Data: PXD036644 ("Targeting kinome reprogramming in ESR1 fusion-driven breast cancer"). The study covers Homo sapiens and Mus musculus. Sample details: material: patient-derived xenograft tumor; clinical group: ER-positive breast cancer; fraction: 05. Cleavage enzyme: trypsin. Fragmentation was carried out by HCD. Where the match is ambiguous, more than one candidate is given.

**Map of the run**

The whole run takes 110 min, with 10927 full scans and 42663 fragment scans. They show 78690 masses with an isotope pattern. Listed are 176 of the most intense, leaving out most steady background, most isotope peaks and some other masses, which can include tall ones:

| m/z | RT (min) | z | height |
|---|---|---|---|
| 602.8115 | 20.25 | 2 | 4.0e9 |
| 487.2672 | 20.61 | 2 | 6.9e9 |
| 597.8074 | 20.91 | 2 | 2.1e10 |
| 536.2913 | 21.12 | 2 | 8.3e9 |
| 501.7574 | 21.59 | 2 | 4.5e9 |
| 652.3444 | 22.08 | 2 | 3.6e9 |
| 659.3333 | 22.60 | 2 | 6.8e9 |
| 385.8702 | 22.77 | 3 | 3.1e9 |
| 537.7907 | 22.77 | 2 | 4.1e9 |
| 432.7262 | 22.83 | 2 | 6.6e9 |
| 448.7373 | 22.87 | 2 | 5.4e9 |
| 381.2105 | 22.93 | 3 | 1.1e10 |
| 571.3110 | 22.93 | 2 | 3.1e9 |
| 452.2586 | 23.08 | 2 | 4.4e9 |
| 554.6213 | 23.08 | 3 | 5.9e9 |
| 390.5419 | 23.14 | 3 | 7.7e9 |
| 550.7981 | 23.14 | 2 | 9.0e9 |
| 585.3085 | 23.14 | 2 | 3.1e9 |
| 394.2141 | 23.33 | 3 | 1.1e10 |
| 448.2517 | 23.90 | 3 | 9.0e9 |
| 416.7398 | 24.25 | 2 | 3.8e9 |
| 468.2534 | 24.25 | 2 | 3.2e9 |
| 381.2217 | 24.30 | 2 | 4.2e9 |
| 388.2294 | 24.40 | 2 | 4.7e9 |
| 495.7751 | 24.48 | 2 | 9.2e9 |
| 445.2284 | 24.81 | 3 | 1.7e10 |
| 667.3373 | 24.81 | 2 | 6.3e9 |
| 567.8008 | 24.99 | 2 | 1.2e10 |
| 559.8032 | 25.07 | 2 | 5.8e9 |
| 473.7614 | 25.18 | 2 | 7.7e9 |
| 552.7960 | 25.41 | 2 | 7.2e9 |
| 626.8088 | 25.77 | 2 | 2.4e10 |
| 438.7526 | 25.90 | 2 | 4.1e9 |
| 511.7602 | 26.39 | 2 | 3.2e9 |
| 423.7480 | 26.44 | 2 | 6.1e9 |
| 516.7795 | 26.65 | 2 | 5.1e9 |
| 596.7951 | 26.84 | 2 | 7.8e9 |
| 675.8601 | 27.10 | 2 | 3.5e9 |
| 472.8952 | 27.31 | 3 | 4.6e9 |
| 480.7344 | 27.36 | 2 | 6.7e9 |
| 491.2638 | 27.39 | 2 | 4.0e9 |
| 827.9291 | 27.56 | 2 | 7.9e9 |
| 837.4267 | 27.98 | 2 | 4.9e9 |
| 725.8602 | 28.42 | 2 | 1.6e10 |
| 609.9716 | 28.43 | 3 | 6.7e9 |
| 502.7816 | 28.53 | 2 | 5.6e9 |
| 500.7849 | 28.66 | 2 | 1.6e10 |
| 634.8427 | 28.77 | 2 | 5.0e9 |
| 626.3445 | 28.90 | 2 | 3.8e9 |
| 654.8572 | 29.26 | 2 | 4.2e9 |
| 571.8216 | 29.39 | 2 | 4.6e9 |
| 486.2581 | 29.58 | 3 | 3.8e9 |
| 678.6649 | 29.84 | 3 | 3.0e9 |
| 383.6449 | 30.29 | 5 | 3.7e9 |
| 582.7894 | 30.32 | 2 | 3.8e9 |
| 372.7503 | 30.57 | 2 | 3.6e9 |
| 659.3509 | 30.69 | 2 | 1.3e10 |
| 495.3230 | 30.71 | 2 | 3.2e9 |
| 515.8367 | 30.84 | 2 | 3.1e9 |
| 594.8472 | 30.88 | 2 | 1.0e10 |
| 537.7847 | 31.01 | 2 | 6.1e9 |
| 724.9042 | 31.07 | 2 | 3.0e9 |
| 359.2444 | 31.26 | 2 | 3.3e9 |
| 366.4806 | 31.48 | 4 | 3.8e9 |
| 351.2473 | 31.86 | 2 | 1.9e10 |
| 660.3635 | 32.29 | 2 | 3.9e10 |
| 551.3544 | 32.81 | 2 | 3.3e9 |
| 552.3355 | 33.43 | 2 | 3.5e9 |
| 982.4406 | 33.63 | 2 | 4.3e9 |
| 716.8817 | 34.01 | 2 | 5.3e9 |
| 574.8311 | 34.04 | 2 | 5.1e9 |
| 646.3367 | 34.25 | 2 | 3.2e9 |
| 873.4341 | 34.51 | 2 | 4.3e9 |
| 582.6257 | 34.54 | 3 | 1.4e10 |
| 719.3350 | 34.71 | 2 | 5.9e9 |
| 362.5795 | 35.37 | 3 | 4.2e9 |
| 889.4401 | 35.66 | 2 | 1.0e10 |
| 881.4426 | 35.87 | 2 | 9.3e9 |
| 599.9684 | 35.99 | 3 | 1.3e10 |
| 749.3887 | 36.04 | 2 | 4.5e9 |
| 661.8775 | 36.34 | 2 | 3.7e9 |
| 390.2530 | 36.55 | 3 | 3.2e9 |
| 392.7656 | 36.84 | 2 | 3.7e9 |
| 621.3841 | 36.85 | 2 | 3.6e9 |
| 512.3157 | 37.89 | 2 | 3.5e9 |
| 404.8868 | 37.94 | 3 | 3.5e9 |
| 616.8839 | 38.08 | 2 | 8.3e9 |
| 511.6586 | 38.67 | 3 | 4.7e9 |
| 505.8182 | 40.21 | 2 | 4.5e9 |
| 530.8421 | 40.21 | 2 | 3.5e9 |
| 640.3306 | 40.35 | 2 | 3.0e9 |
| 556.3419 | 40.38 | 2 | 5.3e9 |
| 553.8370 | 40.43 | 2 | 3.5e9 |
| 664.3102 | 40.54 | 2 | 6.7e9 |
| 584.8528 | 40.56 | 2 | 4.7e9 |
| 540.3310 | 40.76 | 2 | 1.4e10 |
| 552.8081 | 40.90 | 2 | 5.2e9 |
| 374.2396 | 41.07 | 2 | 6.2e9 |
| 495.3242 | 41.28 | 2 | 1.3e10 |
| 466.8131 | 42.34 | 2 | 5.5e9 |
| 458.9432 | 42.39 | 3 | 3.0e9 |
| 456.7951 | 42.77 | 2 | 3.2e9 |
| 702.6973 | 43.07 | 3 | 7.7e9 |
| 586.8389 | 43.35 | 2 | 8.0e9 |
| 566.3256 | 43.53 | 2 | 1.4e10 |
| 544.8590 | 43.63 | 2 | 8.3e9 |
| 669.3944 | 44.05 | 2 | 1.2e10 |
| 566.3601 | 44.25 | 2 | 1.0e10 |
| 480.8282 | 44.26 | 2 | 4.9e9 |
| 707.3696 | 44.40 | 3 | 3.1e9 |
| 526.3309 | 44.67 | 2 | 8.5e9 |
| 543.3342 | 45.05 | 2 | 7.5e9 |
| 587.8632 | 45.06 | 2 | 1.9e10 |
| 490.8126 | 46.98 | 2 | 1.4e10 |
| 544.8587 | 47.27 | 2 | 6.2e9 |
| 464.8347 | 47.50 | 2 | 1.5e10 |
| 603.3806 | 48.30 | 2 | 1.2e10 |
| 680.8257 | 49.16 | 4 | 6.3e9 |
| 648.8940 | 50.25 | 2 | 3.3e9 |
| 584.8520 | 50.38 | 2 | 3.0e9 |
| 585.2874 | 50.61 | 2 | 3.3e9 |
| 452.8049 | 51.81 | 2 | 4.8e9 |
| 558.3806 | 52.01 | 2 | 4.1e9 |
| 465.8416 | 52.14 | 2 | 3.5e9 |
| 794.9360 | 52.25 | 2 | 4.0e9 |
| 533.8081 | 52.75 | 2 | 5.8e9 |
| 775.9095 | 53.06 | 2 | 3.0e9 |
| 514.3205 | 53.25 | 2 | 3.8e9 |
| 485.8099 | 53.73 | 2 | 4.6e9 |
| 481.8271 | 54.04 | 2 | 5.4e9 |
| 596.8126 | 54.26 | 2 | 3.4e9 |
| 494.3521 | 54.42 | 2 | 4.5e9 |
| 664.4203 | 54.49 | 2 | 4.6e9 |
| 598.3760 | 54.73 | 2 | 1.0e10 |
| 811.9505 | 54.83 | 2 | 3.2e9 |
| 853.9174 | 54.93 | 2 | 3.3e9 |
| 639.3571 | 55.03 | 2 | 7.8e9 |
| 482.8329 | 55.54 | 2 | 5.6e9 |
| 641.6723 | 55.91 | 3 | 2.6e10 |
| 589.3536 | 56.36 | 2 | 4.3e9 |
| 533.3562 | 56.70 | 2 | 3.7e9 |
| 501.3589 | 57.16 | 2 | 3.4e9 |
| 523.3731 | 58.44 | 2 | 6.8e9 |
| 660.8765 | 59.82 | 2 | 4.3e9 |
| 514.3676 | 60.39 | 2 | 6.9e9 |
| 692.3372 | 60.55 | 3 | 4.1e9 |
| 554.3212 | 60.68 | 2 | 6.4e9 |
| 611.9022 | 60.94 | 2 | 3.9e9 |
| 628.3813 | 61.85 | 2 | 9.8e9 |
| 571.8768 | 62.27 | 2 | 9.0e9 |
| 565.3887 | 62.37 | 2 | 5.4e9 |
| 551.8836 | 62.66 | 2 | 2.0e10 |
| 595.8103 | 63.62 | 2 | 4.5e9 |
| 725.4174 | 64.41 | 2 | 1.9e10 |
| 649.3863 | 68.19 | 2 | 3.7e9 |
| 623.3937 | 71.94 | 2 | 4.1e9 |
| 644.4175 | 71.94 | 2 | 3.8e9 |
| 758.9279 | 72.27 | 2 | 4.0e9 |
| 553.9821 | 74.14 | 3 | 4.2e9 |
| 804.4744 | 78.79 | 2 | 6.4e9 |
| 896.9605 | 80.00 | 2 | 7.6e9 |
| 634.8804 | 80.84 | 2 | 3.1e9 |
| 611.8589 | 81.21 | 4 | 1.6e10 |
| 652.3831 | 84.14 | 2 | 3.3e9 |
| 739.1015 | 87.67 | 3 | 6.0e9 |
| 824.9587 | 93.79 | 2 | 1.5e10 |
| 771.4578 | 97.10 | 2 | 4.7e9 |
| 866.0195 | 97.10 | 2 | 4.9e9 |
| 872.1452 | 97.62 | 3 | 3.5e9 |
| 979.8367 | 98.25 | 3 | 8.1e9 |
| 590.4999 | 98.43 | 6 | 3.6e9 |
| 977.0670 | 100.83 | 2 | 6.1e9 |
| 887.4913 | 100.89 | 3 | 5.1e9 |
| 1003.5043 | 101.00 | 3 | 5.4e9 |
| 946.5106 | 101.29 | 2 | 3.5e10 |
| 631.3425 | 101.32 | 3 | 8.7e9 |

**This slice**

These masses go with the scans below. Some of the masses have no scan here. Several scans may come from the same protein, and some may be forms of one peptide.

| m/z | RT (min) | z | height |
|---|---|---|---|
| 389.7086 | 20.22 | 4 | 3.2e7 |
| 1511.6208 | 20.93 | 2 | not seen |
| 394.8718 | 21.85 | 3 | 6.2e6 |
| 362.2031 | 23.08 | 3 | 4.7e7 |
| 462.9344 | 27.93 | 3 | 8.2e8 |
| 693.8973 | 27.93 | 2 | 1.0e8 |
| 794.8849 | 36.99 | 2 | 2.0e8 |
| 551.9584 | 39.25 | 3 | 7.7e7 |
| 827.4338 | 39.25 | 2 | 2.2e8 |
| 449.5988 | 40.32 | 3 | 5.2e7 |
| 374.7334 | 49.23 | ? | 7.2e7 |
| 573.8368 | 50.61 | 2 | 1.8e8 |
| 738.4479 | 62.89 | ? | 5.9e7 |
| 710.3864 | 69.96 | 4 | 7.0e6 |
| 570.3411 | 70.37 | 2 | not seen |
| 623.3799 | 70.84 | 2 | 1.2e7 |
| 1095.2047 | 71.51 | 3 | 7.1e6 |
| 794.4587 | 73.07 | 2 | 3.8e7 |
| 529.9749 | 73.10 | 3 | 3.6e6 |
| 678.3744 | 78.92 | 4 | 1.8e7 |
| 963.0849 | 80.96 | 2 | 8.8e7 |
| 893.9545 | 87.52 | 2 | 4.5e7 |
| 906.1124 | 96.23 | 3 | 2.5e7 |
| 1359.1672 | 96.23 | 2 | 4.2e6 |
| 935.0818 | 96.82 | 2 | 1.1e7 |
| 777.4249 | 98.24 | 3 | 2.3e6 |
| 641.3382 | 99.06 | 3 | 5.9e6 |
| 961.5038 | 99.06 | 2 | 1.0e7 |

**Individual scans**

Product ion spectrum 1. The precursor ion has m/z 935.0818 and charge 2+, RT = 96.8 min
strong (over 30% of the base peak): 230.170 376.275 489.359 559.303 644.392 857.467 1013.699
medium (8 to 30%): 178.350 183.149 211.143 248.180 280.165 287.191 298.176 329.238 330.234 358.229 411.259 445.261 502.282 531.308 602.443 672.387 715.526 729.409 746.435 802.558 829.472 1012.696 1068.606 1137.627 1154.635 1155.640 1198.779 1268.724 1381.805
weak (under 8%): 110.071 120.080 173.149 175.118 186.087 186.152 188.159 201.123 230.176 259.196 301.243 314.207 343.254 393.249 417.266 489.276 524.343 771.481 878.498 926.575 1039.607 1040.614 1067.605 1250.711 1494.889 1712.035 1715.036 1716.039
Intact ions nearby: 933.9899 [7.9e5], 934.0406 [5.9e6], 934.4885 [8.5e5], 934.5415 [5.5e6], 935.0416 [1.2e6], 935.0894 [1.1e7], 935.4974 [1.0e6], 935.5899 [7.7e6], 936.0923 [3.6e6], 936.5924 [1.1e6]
Annotation:
mz,ion
376.275,y1
489.359,y2
602.443,y3
715.526,y4
802.558,y5
1012.696,y7
287.191,b1
358.229,b2
445.261,b3
502.282,b4
559.303,b5
672.387,b6
729.409,b7
857.467,b8
1067.605,b10
1154.635,b11
259.196,a1
330.234,a2
417.266,a3
531.308,a5
644.392,a6
829.472,a8
1039.607,a10
926.575,p-17(2+)
183.149,internal PL-28
186.087,internal GQ
201.123,internal LS
211.143,internal PL
280.165,internal PLS-18
298.176,internal PLS
314.207,internal LSL
411.259,internal PLSL
524.343,internal PLSLL
230.170,whole tag
1040.614,a10 isotope
1155.640,b11 isotope
Assignment: [+229.1629]-GASGGIGQPLSLLLK[+229.1629]
Estimated confidence: almost certain

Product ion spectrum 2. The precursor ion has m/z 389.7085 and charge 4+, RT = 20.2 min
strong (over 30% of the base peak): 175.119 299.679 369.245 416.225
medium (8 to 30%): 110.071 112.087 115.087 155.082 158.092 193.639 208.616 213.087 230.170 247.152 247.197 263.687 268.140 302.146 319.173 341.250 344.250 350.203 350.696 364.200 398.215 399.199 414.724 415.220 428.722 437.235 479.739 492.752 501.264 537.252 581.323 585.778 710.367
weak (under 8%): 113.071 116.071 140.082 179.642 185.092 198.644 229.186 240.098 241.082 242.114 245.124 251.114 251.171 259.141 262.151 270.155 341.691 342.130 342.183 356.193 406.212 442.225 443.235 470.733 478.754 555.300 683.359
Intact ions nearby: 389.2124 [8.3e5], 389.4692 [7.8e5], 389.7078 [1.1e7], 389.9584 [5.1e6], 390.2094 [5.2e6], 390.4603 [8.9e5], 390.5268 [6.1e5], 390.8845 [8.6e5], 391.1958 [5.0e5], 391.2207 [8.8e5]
Annotation:
mz,ion
175.119,y1
262.151,y2
319.173,y3
416.225,y4
208.616,y4(2+)
350.696,y6(2+)
415.220,y7(2+)
479.739,y8(2+)
537.252,y9(2+)
585.778,y10(2+)
193.639,b1(2+)
299.679,b3(2+)
364.200,b4(2+)
428.722,b5(2+)
492.752,b6(2+)
158.092,y1-17
245.124,y2-17
302.146,y3-17
398.215,y4-18
399.199,y4-17
555.300,y5-17
683.359,y6-17
341.691,y6-18(2+)
342.183,y6-17(2+)
406.212,y7-18(2+)
470.733,y8-18(2+)
581.323,b3-17
710.367,b4-17
155.082,internal PG
185.092,internal PD-28
213.087,internal PD
242.114,internal PGS
342.130,internal PDE
112.087,imm R-17
230.170,whole tag
Assignment: [+229.1629]-RPDEEQRPGSR
Estimated confidence: almost certain

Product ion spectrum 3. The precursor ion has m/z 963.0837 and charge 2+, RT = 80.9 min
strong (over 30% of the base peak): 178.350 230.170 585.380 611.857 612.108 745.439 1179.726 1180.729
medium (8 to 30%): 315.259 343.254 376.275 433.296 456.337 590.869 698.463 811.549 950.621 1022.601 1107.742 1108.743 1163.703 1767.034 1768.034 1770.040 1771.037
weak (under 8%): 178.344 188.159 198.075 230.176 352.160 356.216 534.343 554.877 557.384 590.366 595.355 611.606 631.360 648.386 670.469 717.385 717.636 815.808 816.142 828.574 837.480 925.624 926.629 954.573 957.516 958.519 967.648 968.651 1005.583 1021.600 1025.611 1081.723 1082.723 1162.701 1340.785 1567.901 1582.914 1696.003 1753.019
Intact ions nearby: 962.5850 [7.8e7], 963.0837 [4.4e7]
Annotation:
mz,ion
376.275,y1
433.296,y2
534.343,y3
648.386,y4
745.439,y5
957.516,y7
343.254,b1
456.337,b2
585.380,b3
698.463,b4
811.549,b5
967.648,b6
1179.726,b8
590.366,b8(2+)
631.360,y4-17
950.621,b6-17
1162.701,b8-17
315.259,a1
557.384,a3
670.469,a4
356.216,internal LEL
230.170,whole tag
590.869,b8(2+) isotope
958.519,y7 isotope
968.651,b6 isotope
1163.703,b8-17 isotope
1180.729,b8 isotope
Assignment: [+229.1629]-ILELLRPDPNTGK[+229.1629] at M+1
Estimated confidence: highly likely

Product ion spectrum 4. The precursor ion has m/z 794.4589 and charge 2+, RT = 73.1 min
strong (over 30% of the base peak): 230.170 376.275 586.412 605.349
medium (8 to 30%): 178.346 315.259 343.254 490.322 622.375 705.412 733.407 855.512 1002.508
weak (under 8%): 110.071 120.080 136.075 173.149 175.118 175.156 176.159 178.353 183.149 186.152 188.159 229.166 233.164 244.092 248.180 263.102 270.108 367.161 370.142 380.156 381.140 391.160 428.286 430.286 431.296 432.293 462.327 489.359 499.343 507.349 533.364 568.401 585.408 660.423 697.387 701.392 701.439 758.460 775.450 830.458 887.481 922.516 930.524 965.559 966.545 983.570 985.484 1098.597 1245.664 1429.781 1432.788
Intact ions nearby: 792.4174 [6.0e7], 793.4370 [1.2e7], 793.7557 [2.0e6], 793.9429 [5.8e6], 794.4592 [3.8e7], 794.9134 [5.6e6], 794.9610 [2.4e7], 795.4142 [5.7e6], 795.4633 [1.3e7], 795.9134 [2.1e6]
Annotation:
mz,ion
376.275,y1
489.359,y2
586.412,y3
701.439,y4
758.460,y5
855.512,y6
983.570,y7
1098.597,y8
1245.664,y9
343.254,b1
490.322,b2
605.349,b3
733.407,b4
830.458,b5
887.481,b6
1002.508,b7
568.401,y3-18
965.559,y7-18
966.545,y7-17
985.484,b7-17
315.259,a1
462.327,a2
705.412,a4
244.092,internal DQ
263.102,internal FD
270.108,internal PGD
367.161,internal PGDP
391.160,internal FDQ
120.080,imm F
230.170,whole tag
Assignment: [+229.1629]-LFDQPGDPLK[+229.1629]
Estimated confidence: almost certain

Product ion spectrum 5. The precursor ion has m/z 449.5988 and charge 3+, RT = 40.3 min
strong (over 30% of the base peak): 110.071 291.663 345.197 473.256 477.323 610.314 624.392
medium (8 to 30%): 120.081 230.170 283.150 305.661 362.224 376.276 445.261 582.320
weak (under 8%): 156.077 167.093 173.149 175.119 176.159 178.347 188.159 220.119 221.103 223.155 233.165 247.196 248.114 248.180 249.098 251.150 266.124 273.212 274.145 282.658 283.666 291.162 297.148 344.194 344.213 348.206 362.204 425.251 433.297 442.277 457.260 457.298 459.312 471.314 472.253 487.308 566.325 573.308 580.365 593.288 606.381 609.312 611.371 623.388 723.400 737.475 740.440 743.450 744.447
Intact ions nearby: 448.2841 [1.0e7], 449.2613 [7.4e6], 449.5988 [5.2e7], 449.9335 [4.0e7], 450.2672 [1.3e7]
Annotation:
mz,ion
376.276,y1
477.323,y2
624.392,y3
737.475,y4
345.197,b1
473.256,b2
610.314,b3
305.661,b3(2+)
723.400,b4
362.204,b4(2+)
459.312,y2-18
606.381,y3-18
593.288,b3-17
297.148,b3-17(2+)
445.261,a2
582.320,a3
223.155,internal HL-28
251.150,internal HL
266.124,internal QH
110.071,imm H
120.081,imm F
230.170,whole tag
Assignment: [+229.1629]-DQHLFTK[+229.1629]
Estimated confidence: almost certain

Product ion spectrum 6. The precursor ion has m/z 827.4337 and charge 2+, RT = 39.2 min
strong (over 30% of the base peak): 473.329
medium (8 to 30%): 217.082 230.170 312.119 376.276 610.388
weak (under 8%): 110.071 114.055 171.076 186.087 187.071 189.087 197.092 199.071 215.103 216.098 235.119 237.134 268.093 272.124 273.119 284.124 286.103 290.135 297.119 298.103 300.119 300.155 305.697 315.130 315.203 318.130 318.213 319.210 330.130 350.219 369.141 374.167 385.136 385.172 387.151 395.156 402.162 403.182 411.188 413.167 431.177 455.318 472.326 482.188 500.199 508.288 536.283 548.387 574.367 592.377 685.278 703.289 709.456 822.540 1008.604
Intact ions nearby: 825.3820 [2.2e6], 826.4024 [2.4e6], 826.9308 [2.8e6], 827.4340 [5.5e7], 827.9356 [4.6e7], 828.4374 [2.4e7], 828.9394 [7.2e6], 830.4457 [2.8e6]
Annotation:
mz,ion
376.276,y1
473.329,y2
610.388,y3
709.456,y4
822.540,y5
1008.604,y7
114.055,b1
215.103,b2
330.130,b3
431.177,b4
703.289,b7
455.318,y2-18
592.377,y3-18
197.092,b2-18
312.119,b3-18
413.167,b4-18
500.199,b5-18
685.278,b7-18
403.182,a4
171.076,internal TS-18
186.087,internal QG
187.071,internal GE
189.087,internal TS
199.071,internal TD-18
216.098,internal SQ
217.082,internal TD
235.119,internal HP
237.134,internal VH
273.119,internal SQG
297.119,internal QGE-18
300.119,internal TDT-18
300.155,internal GEL
315.130,internal QGE
318.130,internal TDT
350.219,internal LVH
374.167,internal TSQG
402.162,internal SQGE
110.071,imm H
230.170,whole tag
Assignment: [+42.0106]-ATDTSQGELVHPK[+229.1629]
Estimated confidence: almost certain

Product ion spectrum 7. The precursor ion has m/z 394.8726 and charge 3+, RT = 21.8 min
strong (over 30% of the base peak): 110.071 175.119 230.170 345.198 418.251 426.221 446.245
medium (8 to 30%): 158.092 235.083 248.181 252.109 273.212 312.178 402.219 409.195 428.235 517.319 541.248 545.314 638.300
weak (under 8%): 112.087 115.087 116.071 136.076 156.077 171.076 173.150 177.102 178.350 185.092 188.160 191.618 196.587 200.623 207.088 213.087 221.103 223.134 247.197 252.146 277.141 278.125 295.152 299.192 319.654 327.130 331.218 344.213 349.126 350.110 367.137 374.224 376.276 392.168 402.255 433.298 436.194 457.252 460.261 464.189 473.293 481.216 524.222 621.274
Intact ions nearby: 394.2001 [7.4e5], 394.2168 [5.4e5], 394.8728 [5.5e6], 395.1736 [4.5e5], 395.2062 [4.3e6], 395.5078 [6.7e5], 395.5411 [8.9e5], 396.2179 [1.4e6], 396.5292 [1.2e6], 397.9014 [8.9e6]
Annotation:
mz,ion
175.119,y1
312.178,y2
426.221,y3
541.248,y4
638.300,y5
319.654,y5(2+)
345.198,b1
446.245,b2
545.314,b3
158.092,y1-17
295.152,y2-17
409.195,y3-17
524.222,y4-17
621.274,y5-17
428.235,b2-18
418.251,a2
517.319,a3
185.092,internal PD-28
213.087,internal PD
252.109,internal NH
327.130,internal PDN
367.137,internal DNH
464.189,internal PDNH
110.071,imm H
112.087,imm R-17
230.170,whole tag
Assignment: [+229.1629]-DTVPDNHR
Estimated confidence: almost certain

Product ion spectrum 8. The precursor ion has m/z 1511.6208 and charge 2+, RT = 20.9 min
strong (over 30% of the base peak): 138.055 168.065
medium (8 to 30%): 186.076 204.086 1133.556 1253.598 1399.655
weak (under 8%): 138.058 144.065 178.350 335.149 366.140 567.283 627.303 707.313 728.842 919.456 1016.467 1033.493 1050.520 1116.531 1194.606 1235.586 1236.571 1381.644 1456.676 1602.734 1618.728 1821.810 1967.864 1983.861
Annotation:
mz,ion
335.149,y2
707.313,y6
138.055,ox HexNAc fragment
144.065,ox HexNAc fragment
168.065,ox HexNAc-2H2O
186.076,ox HexNAc-H2O
204.086,ox HexNAc
366.140,ox HexHexNAc
627.303,Y1(2+)
728.842,Y2(2+)
1050.520,Y0
1253.598,Y1
1399.655,Y1+Fuc
1456.676,Y2
1602.734,Y2+Fuc
1618.728,Y3
Assignment: [+229.1629]-N[+1971.7189]ATAEC[+57.0215]R
Estimated confidence: highly likely

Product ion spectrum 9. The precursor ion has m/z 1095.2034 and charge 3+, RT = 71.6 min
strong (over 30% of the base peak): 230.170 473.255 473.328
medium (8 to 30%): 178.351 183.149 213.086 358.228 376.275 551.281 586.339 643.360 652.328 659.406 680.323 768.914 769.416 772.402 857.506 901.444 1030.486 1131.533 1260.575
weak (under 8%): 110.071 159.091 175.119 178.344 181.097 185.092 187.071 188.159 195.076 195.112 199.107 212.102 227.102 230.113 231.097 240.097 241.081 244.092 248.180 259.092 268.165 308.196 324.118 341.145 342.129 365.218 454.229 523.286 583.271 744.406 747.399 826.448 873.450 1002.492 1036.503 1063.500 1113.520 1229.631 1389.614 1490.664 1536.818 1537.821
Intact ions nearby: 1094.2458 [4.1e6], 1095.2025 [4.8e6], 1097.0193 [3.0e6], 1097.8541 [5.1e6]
Annotation:
mz,ion
376.275,y1
473.328,y2
659.406,y3
857.506,y5
1229.631,y9
1536.818,y12
768.914,y12(2+)
358.228,b1
473.255,b2
586.339,b3
643.360,b4
772.402,b5
901.444,b6
1030.486,b7
1131.533,b8
1260.575,b9
1389.614,b10
1490.664,b11
1113.520,b8-18
744.406,a5
873.450,a6
1002.492,a7
181.097,internal PT-18
187.071,internal GE
195.112,internal PP
199.107,internal PT
212.102,internal TQ-18
213.086,internal ET-18
227.102,internal EP
230.113,internal TQ
231.097,internal ET
241.081,internal EE-18
244.092,internal GGE
259.092,internal EE
268.165,internal PLG
308.196,internal PPL
365.218,internal PPLG
454.229,internal PLGGE
551.281,internal PPLGGE
583.271,internal PLGGEE
159.091,imm W
230.170,whole tag
769.416,y12(2+) isotope
1537.821,y12 isotope
Assignment: [+229.1629]-QDLGEEETEETQQPPLGGEEPTWPK[+229.1629] at M+1
Estimated confidence: highly likely

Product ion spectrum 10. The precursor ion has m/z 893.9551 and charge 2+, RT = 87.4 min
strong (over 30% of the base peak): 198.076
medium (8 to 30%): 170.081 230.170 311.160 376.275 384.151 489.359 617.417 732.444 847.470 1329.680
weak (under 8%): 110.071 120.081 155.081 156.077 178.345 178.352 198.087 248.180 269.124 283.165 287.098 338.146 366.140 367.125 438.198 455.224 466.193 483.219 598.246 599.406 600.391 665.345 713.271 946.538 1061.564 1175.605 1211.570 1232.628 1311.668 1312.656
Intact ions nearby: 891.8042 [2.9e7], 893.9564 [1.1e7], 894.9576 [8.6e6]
Annotation: no assignments
Assignment: unknown

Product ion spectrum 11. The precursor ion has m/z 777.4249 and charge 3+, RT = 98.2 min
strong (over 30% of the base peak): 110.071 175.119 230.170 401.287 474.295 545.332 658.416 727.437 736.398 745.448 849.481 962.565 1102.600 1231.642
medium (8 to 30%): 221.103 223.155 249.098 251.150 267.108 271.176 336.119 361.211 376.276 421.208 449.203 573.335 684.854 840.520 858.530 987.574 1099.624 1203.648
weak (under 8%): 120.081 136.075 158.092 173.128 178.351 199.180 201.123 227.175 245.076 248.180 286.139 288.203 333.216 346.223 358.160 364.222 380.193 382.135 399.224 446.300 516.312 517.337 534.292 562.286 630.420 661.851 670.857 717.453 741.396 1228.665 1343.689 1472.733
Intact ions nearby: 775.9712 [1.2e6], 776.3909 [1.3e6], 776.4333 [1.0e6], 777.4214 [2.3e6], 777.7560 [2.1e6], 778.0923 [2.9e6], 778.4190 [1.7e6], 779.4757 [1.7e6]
Annotation:
mz,ion
175.119,y1
288.203,y2
401.287,y3
516.312,y4
573.335,y5
736.398,y6
849.481,y7
962.565,y8
1099.624,y9
1228.665,y10
1343.689,y11
1472.733,y12
361.211,b1
474.295,b2
545.332,b3
658.416,b4
745.448,b5
858.530,b6
987.574,b7
1102.600,b8
1231.642,b9
684.854,b10(2+)
741.396,b11(2+)
158.092,y1-17
271.176,y2-17
727.437,b5-18
840.520,b6-18
333.216,a1
446.300,a2
517.337,a3
630.420,a4
717.453,a5
1203.648,a9
173.128,internal LS-28
199.180,internal LL-28
201.123,internal LS
223.155,internal HL-28
227.175,internal LL
245.076,internal ED
249.098,internal EH-18
251.150,internal HL
267.108,internal EH
286.139,internal GDI
336.119,internal YGD
358.160,internal LED
380.193,internal EHL
382.135,internal DEH
399.224,internal GDII
449.203,internal LYGD
110.071,imm H
136.075,imm Y
230.170,whole tag
Assignment: [+229.1629]-MLALSLEDEHLLYGDIIR
Estimated confidence: almost certain

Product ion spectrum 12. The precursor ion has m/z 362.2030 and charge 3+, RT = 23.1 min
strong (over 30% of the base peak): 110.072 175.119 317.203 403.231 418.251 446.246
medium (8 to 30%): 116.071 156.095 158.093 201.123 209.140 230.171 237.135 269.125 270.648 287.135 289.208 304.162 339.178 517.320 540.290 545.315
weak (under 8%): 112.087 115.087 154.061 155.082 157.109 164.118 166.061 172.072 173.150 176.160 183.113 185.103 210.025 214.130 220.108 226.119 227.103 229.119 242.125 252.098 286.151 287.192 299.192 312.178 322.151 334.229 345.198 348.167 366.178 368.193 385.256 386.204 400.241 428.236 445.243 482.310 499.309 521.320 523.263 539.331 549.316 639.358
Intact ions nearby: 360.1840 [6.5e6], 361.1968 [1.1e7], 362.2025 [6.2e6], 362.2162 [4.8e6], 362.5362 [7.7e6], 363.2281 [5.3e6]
Annotation:
mz,ion
175.119,y1
403.231,y3
540.290,y4
270.648,y4(2+)
639.358,y5
317.203,b1
446.246,b2
545.315,b3
157.109,y1-18
158.093,y1-17
386.204,y3-17
523.263,y4-17
428.236,b2-18
289.208,a1
418.251,a2
517.320,a3
201.123,internal EV-28
209.140,internal VH-28
229.119,internal EV
237.135,internal VH
348.167,internal EVH-18
366.178,internal EVH
110.072,imm H
112.087,imm R-17
230.171,whole tag
Assignment: [+229.1629]-SEVHDLR
Estimated confidence: highly likely

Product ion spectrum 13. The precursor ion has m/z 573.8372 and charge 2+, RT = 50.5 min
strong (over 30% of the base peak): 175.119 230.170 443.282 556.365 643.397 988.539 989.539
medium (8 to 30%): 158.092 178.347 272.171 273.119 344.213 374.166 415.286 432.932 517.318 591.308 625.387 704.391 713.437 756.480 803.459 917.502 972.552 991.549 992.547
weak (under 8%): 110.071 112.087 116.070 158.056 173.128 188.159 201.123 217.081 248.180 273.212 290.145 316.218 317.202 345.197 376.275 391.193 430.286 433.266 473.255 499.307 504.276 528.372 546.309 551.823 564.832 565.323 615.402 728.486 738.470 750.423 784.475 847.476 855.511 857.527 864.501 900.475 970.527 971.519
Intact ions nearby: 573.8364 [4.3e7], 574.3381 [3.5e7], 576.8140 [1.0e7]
Annotation:
mz,ion
175.119,y1
290.145,y2
391.193,y3
504.276,y4
591.308,y5
704.391,y6
803.459,y7
344.213,b1
443.282,b2
556.365,b3
643.397,b4
756.480,b5
857.527,b6
972.552,b7
158.092,y1-17
273.119,y2-17
374.166,y3-17
625.387,b4-18
738.470,b5-18
316.218,a1
415.286,a2
528.372,a3
615.402,a4
728.486,a5
564.832,p-18(2+)
565.323,p-17(2+)
173.128,internal LS-28
201.123,internal LS
217.081,internal TD
112.087,imm R-17
230.170,whole tag
Assignment: [+229.1629]-NVLSLTDR
Estimated confidence: almost certain

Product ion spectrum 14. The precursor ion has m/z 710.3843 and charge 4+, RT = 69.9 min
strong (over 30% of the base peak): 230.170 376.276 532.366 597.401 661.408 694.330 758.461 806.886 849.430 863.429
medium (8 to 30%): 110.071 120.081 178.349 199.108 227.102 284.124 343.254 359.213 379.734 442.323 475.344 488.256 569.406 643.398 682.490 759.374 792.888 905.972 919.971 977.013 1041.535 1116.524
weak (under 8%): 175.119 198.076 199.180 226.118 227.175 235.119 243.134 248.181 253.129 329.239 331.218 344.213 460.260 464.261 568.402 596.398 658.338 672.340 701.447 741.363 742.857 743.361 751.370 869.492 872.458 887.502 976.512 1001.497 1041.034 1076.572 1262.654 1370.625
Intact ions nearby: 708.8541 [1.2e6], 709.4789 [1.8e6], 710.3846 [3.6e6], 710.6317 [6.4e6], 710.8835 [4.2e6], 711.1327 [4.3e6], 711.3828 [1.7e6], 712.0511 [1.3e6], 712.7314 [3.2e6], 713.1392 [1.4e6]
Annotation:
mz,ion
376.276,y1
475.344,y2
532.366,y3
661.408,y4
758.461,y5
379.734,y5(2+)
887.502,y6
359.213,b1
488.256,b2
672.340,b4
759.374,b5
872.458,b6
1001.497,b7
1116.524,b8
694.330,b10(2+)
742.857,b11(2+)
806.886,b12(2+)
863.429,b13(2+)
919.971,b14(2+)
976.512,b15(2+)
1041.034,b16(2+)
643.398,y4-18
869.492,y6-18
741.363,b5-18
1370.625,b10-17
331.218,a1
460.260,a2
199.108,internal EP-28
199.180,internal IL-28
226.118,internal PQ
227.102,internal EP
227.175,internal IL
243.134,internal IE
284.124,internal PEG
230.170,whole tag
743.361,b11(2+) isotope
977.013,b15(2+) isotope
1041.535,b16(2+) isotope
Assignment: [+229.1629]-EEPSSIEDRDPQILLEPEGVK[+229.1629]
Estimated confidence: almost certain

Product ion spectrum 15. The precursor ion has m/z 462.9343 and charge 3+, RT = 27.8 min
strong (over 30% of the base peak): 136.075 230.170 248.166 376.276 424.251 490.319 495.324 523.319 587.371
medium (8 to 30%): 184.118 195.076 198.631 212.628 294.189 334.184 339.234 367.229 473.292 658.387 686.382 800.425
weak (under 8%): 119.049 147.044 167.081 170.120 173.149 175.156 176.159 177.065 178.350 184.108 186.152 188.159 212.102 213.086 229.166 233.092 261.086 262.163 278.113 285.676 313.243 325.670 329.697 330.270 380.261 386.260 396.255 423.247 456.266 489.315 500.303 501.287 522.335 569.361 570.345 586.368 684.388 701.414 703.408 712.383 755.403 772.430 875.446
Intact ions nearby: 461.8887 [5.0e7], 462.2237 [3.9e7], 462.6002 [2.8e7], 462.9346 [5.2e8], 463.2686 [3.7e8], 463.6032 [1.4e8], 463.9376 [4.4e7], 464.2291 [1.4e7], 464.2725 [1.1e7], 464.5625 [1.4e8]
Annotation:
mz,ion
376.276,y1
490.319,y2
587.371,y3
294.189,y3(2+)
701.414,y4
367.229,b1
184.118,b1(2+)
424.251,b2
212.628,b2(2+)
523.319,b3
262.163,b3(2+)
686.382,b4
800.425,b5
473.292,y2-17
569.361,y3-18
570.345,y3-17
285.676,y3-17(2+)
684.388,y4-17
339.234,a1
396.255,a2
495.324,a3
658.387,a4
772.430,a5
184.108,internal NP-28
212.102,internal NP
278.113,internal YN
136.075,imm Y
230.170,whole tag
Assignment: [+229.1629]-HGVYNPNK[+229.1629]
Estimated confidence: almost certain

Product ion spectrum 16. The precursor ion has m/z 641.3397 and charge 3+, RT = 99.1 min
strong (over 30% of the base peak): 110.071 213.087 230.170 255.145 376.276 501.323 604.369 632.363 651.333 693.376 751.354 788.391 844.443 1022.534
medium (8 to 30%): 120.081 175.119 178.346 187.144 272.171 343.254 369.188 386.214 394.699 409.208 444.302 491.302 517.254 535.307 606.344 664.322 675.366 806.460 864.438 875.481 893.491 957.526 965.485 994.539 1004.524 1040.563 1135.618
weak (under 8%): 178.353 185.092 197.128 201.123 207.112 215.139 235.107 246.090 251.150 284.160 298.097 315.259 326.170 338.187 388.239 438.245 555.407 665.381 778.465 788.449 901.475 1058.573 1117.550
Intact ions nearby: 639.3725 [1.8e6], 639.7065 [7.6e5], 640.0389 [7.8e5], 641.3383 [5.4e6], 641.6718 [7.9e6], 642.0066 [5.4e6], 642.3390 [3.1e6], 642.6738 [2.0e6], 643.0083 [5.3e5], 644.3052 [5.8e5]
Annotation:
mz,ion
175.119,y1
272.171,y2
386.214,y3
517.254,y4
664.322,y5
751.354,y6
864.438,y7
965.485,y8
343.254,b1
444.302,b2
501.323,b3
632.363,b4
844.443,b6
957.526,b7
1058.573,b8
255.145,y2-17
369.188,y3-17
1040.563,b8-18
315.259,a1
604.369,a4
185.092,internal PD-28
187.144,internal LT-28
197.128,internal LT-18
201.123,internal LS
207.112,internal SF-28
213.087,internal PD
215.139,internal LT
235.107,internal SF
246.090,internal MN
326.170,internal PDL
120.081,imm F
230.170,whole tag
Assignment: [+229.1629]-LTGMPDLTLSFMNPR
Estimated confidence: almost certain
Probable co-eluting peptide: [+229.1629]-GTFASLSELHC[+57.0215]DK[+229.1629] [z=3] - y1 376.276, b2 388.239, y2 491.302, b3 535.307, b4 606.344, y3 651.333, b5 693.376, y4 788.391, b6 806.460, b7 893.491, y5 901.475, b8 1022.534, y7 1117.550, b9 1135.618

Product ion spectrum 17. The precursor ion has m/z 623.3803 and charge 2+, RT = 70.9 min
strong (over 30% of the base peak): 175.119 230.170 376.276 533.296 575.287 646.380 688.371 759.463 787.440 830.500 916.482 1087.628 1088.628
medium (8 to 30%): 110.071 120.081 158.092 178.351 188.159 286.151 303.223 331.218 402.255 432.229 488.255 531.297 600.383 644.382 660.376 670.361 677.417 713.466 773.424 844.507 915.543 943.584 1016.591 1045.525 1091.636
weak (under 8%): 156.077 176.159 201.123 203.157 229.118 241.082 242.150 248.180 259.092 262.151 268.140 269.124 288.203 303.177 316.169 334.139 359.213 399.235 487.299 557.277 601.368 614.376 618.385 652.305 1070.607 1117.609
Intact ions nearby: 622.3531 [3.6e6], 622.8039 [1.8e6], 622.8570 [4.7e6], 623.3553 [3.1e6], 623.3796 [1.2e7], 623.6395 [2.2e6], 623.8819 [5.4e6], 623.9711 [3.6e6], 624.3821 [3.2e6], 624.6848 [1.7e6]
Annotation:
mz,ion
175.119,y1
303.177,y2
487.299,y4
600.383,y5
713.466,y6
844.507,y7
915.543,y8
331.218,b1
402.255,b2
533.296,b3
646.380,b4
759.463,b5
830.500,b6
943.584,b7
158.092,y1-17
286.151,y2-17
399.235,y3-17
303.223,a1
618.385,a4
614.376,p-18(2+)
316.169,internal AML
230.170,whole tag
Assignment: [+229.1629]-TAMLLALQR
Estimated confidence: almost certain

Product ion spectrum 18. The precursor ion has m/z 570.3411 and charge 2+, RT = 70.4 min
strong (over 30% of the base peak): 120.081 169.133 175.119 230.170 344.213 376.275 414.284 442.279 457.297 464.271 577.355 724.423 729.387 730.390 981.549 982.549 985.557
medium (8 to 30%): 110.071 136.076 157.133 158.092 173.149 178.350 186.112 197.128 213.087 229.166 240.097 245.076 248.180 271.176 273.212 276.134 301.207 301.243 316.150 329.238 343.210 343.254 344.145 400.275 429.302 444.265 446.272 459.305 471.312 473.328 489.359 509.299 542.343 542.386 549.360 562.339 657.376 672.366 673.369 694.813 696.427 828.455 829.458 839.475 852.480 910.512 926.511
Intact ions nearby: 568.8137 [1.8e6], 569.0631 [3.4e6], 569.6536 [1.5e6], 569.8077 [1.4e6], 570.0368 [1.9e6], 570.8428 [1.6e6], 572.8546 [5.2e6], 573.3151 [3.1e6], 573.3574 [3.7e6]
Annotation:
mz,ion
175.119,y1
839.475,y6
301.207,b1
464.271,b2
577.355,b3
724.423,b4
852.480,b5
158.092,y1-17
271.176,y2-17
273.212,a1
549.360,a3
696.427,a4
120.081,imm F
136.076,imm Y
230.170,whole tag
Assignment: [+229.1629]-AYLFQLR
Estimated confidence: almost certain

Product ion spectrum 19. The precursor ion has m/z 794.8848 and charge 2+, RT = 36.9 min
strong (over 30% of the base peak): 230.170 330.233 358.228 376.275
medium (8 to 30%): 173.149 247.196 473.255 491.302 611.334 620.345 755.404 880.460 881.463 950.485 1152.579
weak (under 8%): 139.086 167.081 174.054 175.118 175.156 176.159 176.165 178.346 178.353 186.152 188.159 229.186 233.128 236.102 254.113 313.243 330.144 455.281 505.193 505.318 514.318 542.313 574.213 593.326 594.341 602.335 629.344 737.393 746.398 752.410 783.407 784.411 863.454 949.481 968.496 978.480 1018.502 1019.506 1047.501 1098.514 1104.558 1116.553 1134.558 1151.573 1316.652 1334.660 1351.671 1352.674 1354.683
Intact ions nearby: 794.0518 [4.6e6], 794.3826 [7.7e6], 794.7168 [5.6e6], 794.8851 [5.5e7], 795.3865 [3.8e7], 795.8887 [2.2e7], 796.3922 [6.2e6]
Annotation: no assignments
Assignment: no confident match

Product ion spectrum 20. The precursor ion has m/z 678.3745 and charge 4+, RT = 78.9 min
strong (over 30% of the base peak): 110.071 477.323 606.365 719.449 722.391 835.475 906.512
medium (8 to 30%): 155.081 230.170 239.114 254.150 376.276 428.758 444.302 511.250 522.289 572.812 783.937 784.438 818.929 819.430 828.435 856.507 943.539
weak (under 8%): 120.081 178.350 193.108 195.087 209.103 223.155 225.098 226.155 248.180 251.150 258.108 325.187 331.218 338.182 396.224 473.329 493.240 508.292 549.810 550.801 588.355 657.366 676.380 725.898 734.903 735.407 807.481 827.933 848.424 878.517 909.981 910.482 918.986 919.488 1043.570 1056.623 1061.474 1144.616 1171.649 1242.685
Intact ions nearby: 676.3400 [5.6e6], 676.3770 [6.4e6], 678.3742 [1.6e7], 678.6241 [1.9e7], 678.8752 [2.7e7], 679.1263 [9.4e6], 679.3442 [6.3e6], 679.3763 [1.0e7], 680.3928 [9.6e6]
Annotation:
mz,ion
376.276,y1
477.323,y2
606.365,y3
719.449,y4
856.507,y5
428.758,y5(2+)
943.539,y6
1056.623,y7
1171.649,y8
1242.685,y9
657.366,y10(2+)
735.407,y12(2+)
783.937,y13(2+)
331.218,b1
444.302,b2
722.391,b4
835.475,b5
906.512,b6
1043.570,b7
522.289,b7(2+)
1144.616,b8
572.812,b8(2+)
734.903,b12(2+)
827.933,b14(2+)
588.355,y3-18
725.898,b12-18(2+)
818.929,b14-18(2+)
918.986,b16-18(2+)
807.481,a5
878.517,a6
155.081,internal PG
209.103,internal AH
223.155,internal HI-28
225.098,internal SH
239.114,internal HT
251.150,internal HI
254.150,internal PGV
258.108,internal AAD
325.187,internal PGVA
338.182,internal LSH
396.224,internal PGVAA
511.250,internal PGVAAD
110.071,imm H
230.170,whole tag
784.438,y13(2+) isotope
819.430,b14-18(2+) isotope
828.435,b14(2+) isotope
919.488,b16-18(2+) isotope
Assignment: [+229.1629]-TLYDIAHTPGVAADLSHIETK[+229.1629]
Estimated confidence: almost certain

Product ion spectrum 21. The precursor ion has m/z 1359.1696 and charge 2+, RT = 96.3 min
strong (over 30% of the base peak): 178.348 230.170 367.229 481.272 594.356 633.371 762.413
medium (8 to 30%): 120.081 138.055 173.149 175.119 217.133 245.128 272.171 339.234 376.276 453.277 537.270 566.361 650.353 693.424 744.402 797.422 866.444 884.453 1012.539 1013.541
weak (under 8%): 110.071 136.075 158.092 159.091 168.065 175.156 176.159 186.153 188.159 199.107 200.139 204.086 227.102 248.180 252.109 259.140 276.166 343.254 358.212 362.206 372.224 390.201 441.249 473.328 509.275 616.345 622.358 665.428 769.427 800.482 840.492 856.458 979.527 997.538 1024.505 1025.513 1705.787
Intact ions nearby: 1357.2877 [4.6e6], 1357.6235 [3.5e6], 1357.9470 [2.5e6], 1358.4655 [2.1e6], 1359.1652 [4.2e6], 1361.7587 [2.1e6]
Annotation:
mz,ion
175.119,y1
276.166,y2
633.371,y5
762.413,y6
1024.505,y8
367.229,b1
481.272,b2
594.356,b3
693.424,b4
840.492,b5
1012.539,b7
158.092,y1-17
259.140,y2-17
372.224,y3-17
616.345,y5-17
744.402,y6-18
339.234,a1
453.277,a2
566.361,a3
665.428,a4
199.107,internal EP-28
217.133,internal PF-28
227.102,internal EP
245.128,internal PF
358.212,internal PFL
362.206,internal FLT
110.071,imm H
120.081,imm F
136.075,imm Y
159.091,imm W
230.170,whole tag
1013.541,b7 isotope
1025.513,y8 isotope
Assignment: [+229.1629]-HNIVFGDYTWTEFDEPFLTR at M+1
Estimated confidence: almost certain

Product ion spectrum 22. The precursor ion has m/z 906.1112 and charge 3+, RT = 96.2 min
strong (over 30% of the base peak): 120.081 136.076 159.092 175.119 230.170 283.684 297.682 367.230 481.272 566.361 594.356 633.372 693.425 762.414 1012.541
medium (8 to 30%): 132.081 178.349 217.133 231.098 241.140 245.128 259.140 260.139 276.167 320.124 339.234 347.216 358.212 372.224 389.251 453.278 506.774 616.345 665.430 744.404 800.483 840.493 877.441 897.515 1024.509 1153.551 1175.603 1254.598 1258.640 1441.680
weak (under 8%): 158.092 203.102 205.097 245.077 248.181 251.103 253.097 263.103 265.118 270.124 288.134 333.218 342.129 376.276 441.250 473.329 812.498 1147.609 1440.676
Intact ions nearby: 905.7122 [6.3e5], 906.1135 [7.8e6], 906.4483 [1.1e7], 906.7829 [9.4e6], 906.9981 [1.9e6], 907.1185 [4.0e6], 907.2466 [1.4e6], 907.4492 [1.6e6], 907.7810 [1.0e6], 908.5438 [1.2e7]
Annotation:
mz,ion
175.119,y1
276.167,y2
389.251,y3
633.372,y5
762.414,y6
877.441,y7
1024.509,y8
1153.551,y9
1254.598,y10
1440.676,y11
367.230,b1
481.272,b2
241.140,b2(2+)
594.356,b3
297.682,b3(2+)
693.425,b4
347.216,b4(2+)
840.493,b5
897.515,b6
1012.541,b7
506.774,b7(2+)
1175.603,b8
158.092,y1-17
259.140,y2-17
372.224,y3-17
616.345,y5-17
744.404,y6-18
1258.640,b9-18
339.234,a1
453.278,a2
566.361,a3
665.430,a4
812.498,a5
1147.609,a8
203.102,internal TE-28
205.097,internal FG
217.133,internal PF-28
231.098,internal TE
245.077,internal DE
245.128,internal PF
260.139,internal TW-28
263.103,internal FD
265.118,internal YT
270.124,internal TW-18
288.134,internal TW
320.124,internal FGD
342.129,internal DEP
358.212,internal PFL
120.081,imm F
136.076,imm Y
159.092,imm W
230.170,whole tag
1441.680,y11 isotope
Assignment: [+229.1629]-HNIVFGDYTWTEFDEPFLTR
Estimated confidence: almost certain

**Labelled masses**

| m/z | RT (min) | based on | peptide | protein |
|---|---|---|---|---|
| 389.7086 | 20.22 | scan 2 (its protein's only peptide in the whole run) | [+229.1629]-RPDEEQRPGSR | JSRP1 (rests on one peptide) |
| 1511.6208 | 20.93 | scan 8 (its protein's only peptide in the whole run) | [+229.1629]-N[+1971.7189]ATAEC[+57.0215]R | Mfap5 (rests on one peptide) |
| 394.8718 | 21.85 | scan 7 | [+229.1629]-DTVPDNHR | FRS2 |
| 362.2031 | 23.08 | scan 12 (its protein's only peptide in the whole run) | [+229.1629]-SEVHDLR | KIF15 (rests on one peptide) |
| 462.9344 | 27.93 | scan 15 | [+229.1629]-HGVYNPNK[+229.1629] | MDH2 |
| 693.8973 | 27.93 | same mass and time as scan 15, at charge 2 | [+229.1629]-HGVYNPNK[+229.1629] | MDH2 |
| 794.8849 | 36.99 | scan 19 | no label | - |
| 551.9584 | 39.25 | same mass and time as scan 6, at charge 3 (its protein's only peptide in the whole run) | [+42.0106]-ATDTSQGELVHPK[+229.1629] | HP1BP3 (rests on one peptide) |
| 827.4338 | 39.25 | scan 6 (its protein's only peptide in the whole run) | [+42.0106]-ATDTSQGELVHPK[+229.1629] | HP1BP3 (rests on one peptide) |
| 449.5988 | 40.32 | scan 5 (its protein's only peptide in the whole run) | [+229.1629]-DQHLFTK[+229.1629] | SPG7 (rests on one peptide) |
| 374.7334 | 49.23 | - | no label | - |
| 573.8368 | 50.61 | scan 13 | [+229.1629]-NVLSLTDR | Itgb1 |
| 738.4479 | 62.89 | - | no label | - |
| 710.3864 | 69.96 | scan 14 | [+229.1629]-EEPSSIEDRDPQILLEPEGVK[+229.1629] | FRS2 |
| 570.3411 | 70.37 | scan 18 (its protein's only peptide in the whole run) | [+229.1629]-AYLFQLR | EI24 (rests on one peptide) |
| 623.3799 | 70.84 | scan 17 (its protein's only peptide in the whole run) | [+229.1629]-TAMLLALQR | ABHD11 (rests on one peptide) |
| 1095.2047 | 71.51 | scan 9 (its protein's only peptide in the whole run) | [+229.1629]-QDLGEEETEETQQPPLGGEEPTWPK[+229.1629] at M+1 | SPG7 (rests on one peptide) |
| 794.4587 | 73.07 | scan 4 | [+229.1629]-LFDQPGDPLK[+229.1629] | PTCD3 |
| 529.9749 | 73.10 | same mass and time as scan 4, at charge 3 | [+229.1629]-LFDQPGDPLK[+229.1629] | PTCD3 |
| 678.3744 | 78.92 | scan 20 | [+229.1629]-TLYDIAHTPGVAADLSHIETK[+229.1629] | MDH2 |
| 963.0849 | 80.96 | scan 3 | [+229.1629]-ILELLRPDPNTGK[+229.1629] at M+1 | SF3B3 |
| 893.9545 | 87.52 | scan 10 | no label | - |
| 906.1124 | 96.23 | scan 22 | [+229.1629]-HNIVFGDYTWTEFDEPFLTR | TRIP13 |
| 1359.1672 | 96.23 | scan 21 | [+229.1629]-HNIVFGDYTWTEFDEPFLTR at M+1 | TRIP13 |
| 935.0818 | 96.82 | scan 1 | [+229.1629]-GASGGIGQPLSLLLK[+229.1629] | MDH2 |
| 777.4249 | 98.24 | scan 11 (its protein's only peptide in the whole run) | [+229.1629]-MLALSLEDEHLLYGDIIR | B3GALNT1 (rests on one peptide) |
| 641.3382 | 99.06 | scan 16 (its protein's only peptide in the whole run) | [+229.1629]-LTGMPDLTLSFMNPR | AP3M2 (rests on one peptide) |
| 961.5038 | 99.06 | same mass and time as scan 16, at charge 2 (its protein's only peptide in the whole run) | [+229.1629]-LTGMPDLTLSFMNPR | AP3M2 (rests on one peptide) |

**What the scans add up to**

- Scans 1, 15 and 20: 3 peptides of Malate dehydrogenase, mitochondrial (MDH2, P40926). These scans cover residues 31-45, 54-74 and 158-165 of its 338 residues.
- Scans 5 and 9: 2 peptides of Mitochondrial inner membrane m-AAA protease component paraplegin (SPG7, Q9UQ90). These scans cover residues 613-619 and 771-795 of its 795 residues.
- Scans 7 and 14: 2 peptides of Fibroblast growth factor receptor substrate 2 (FRS2, Q8WU20). These scans cover residues 11-18 and 230-250 of its 508 residues.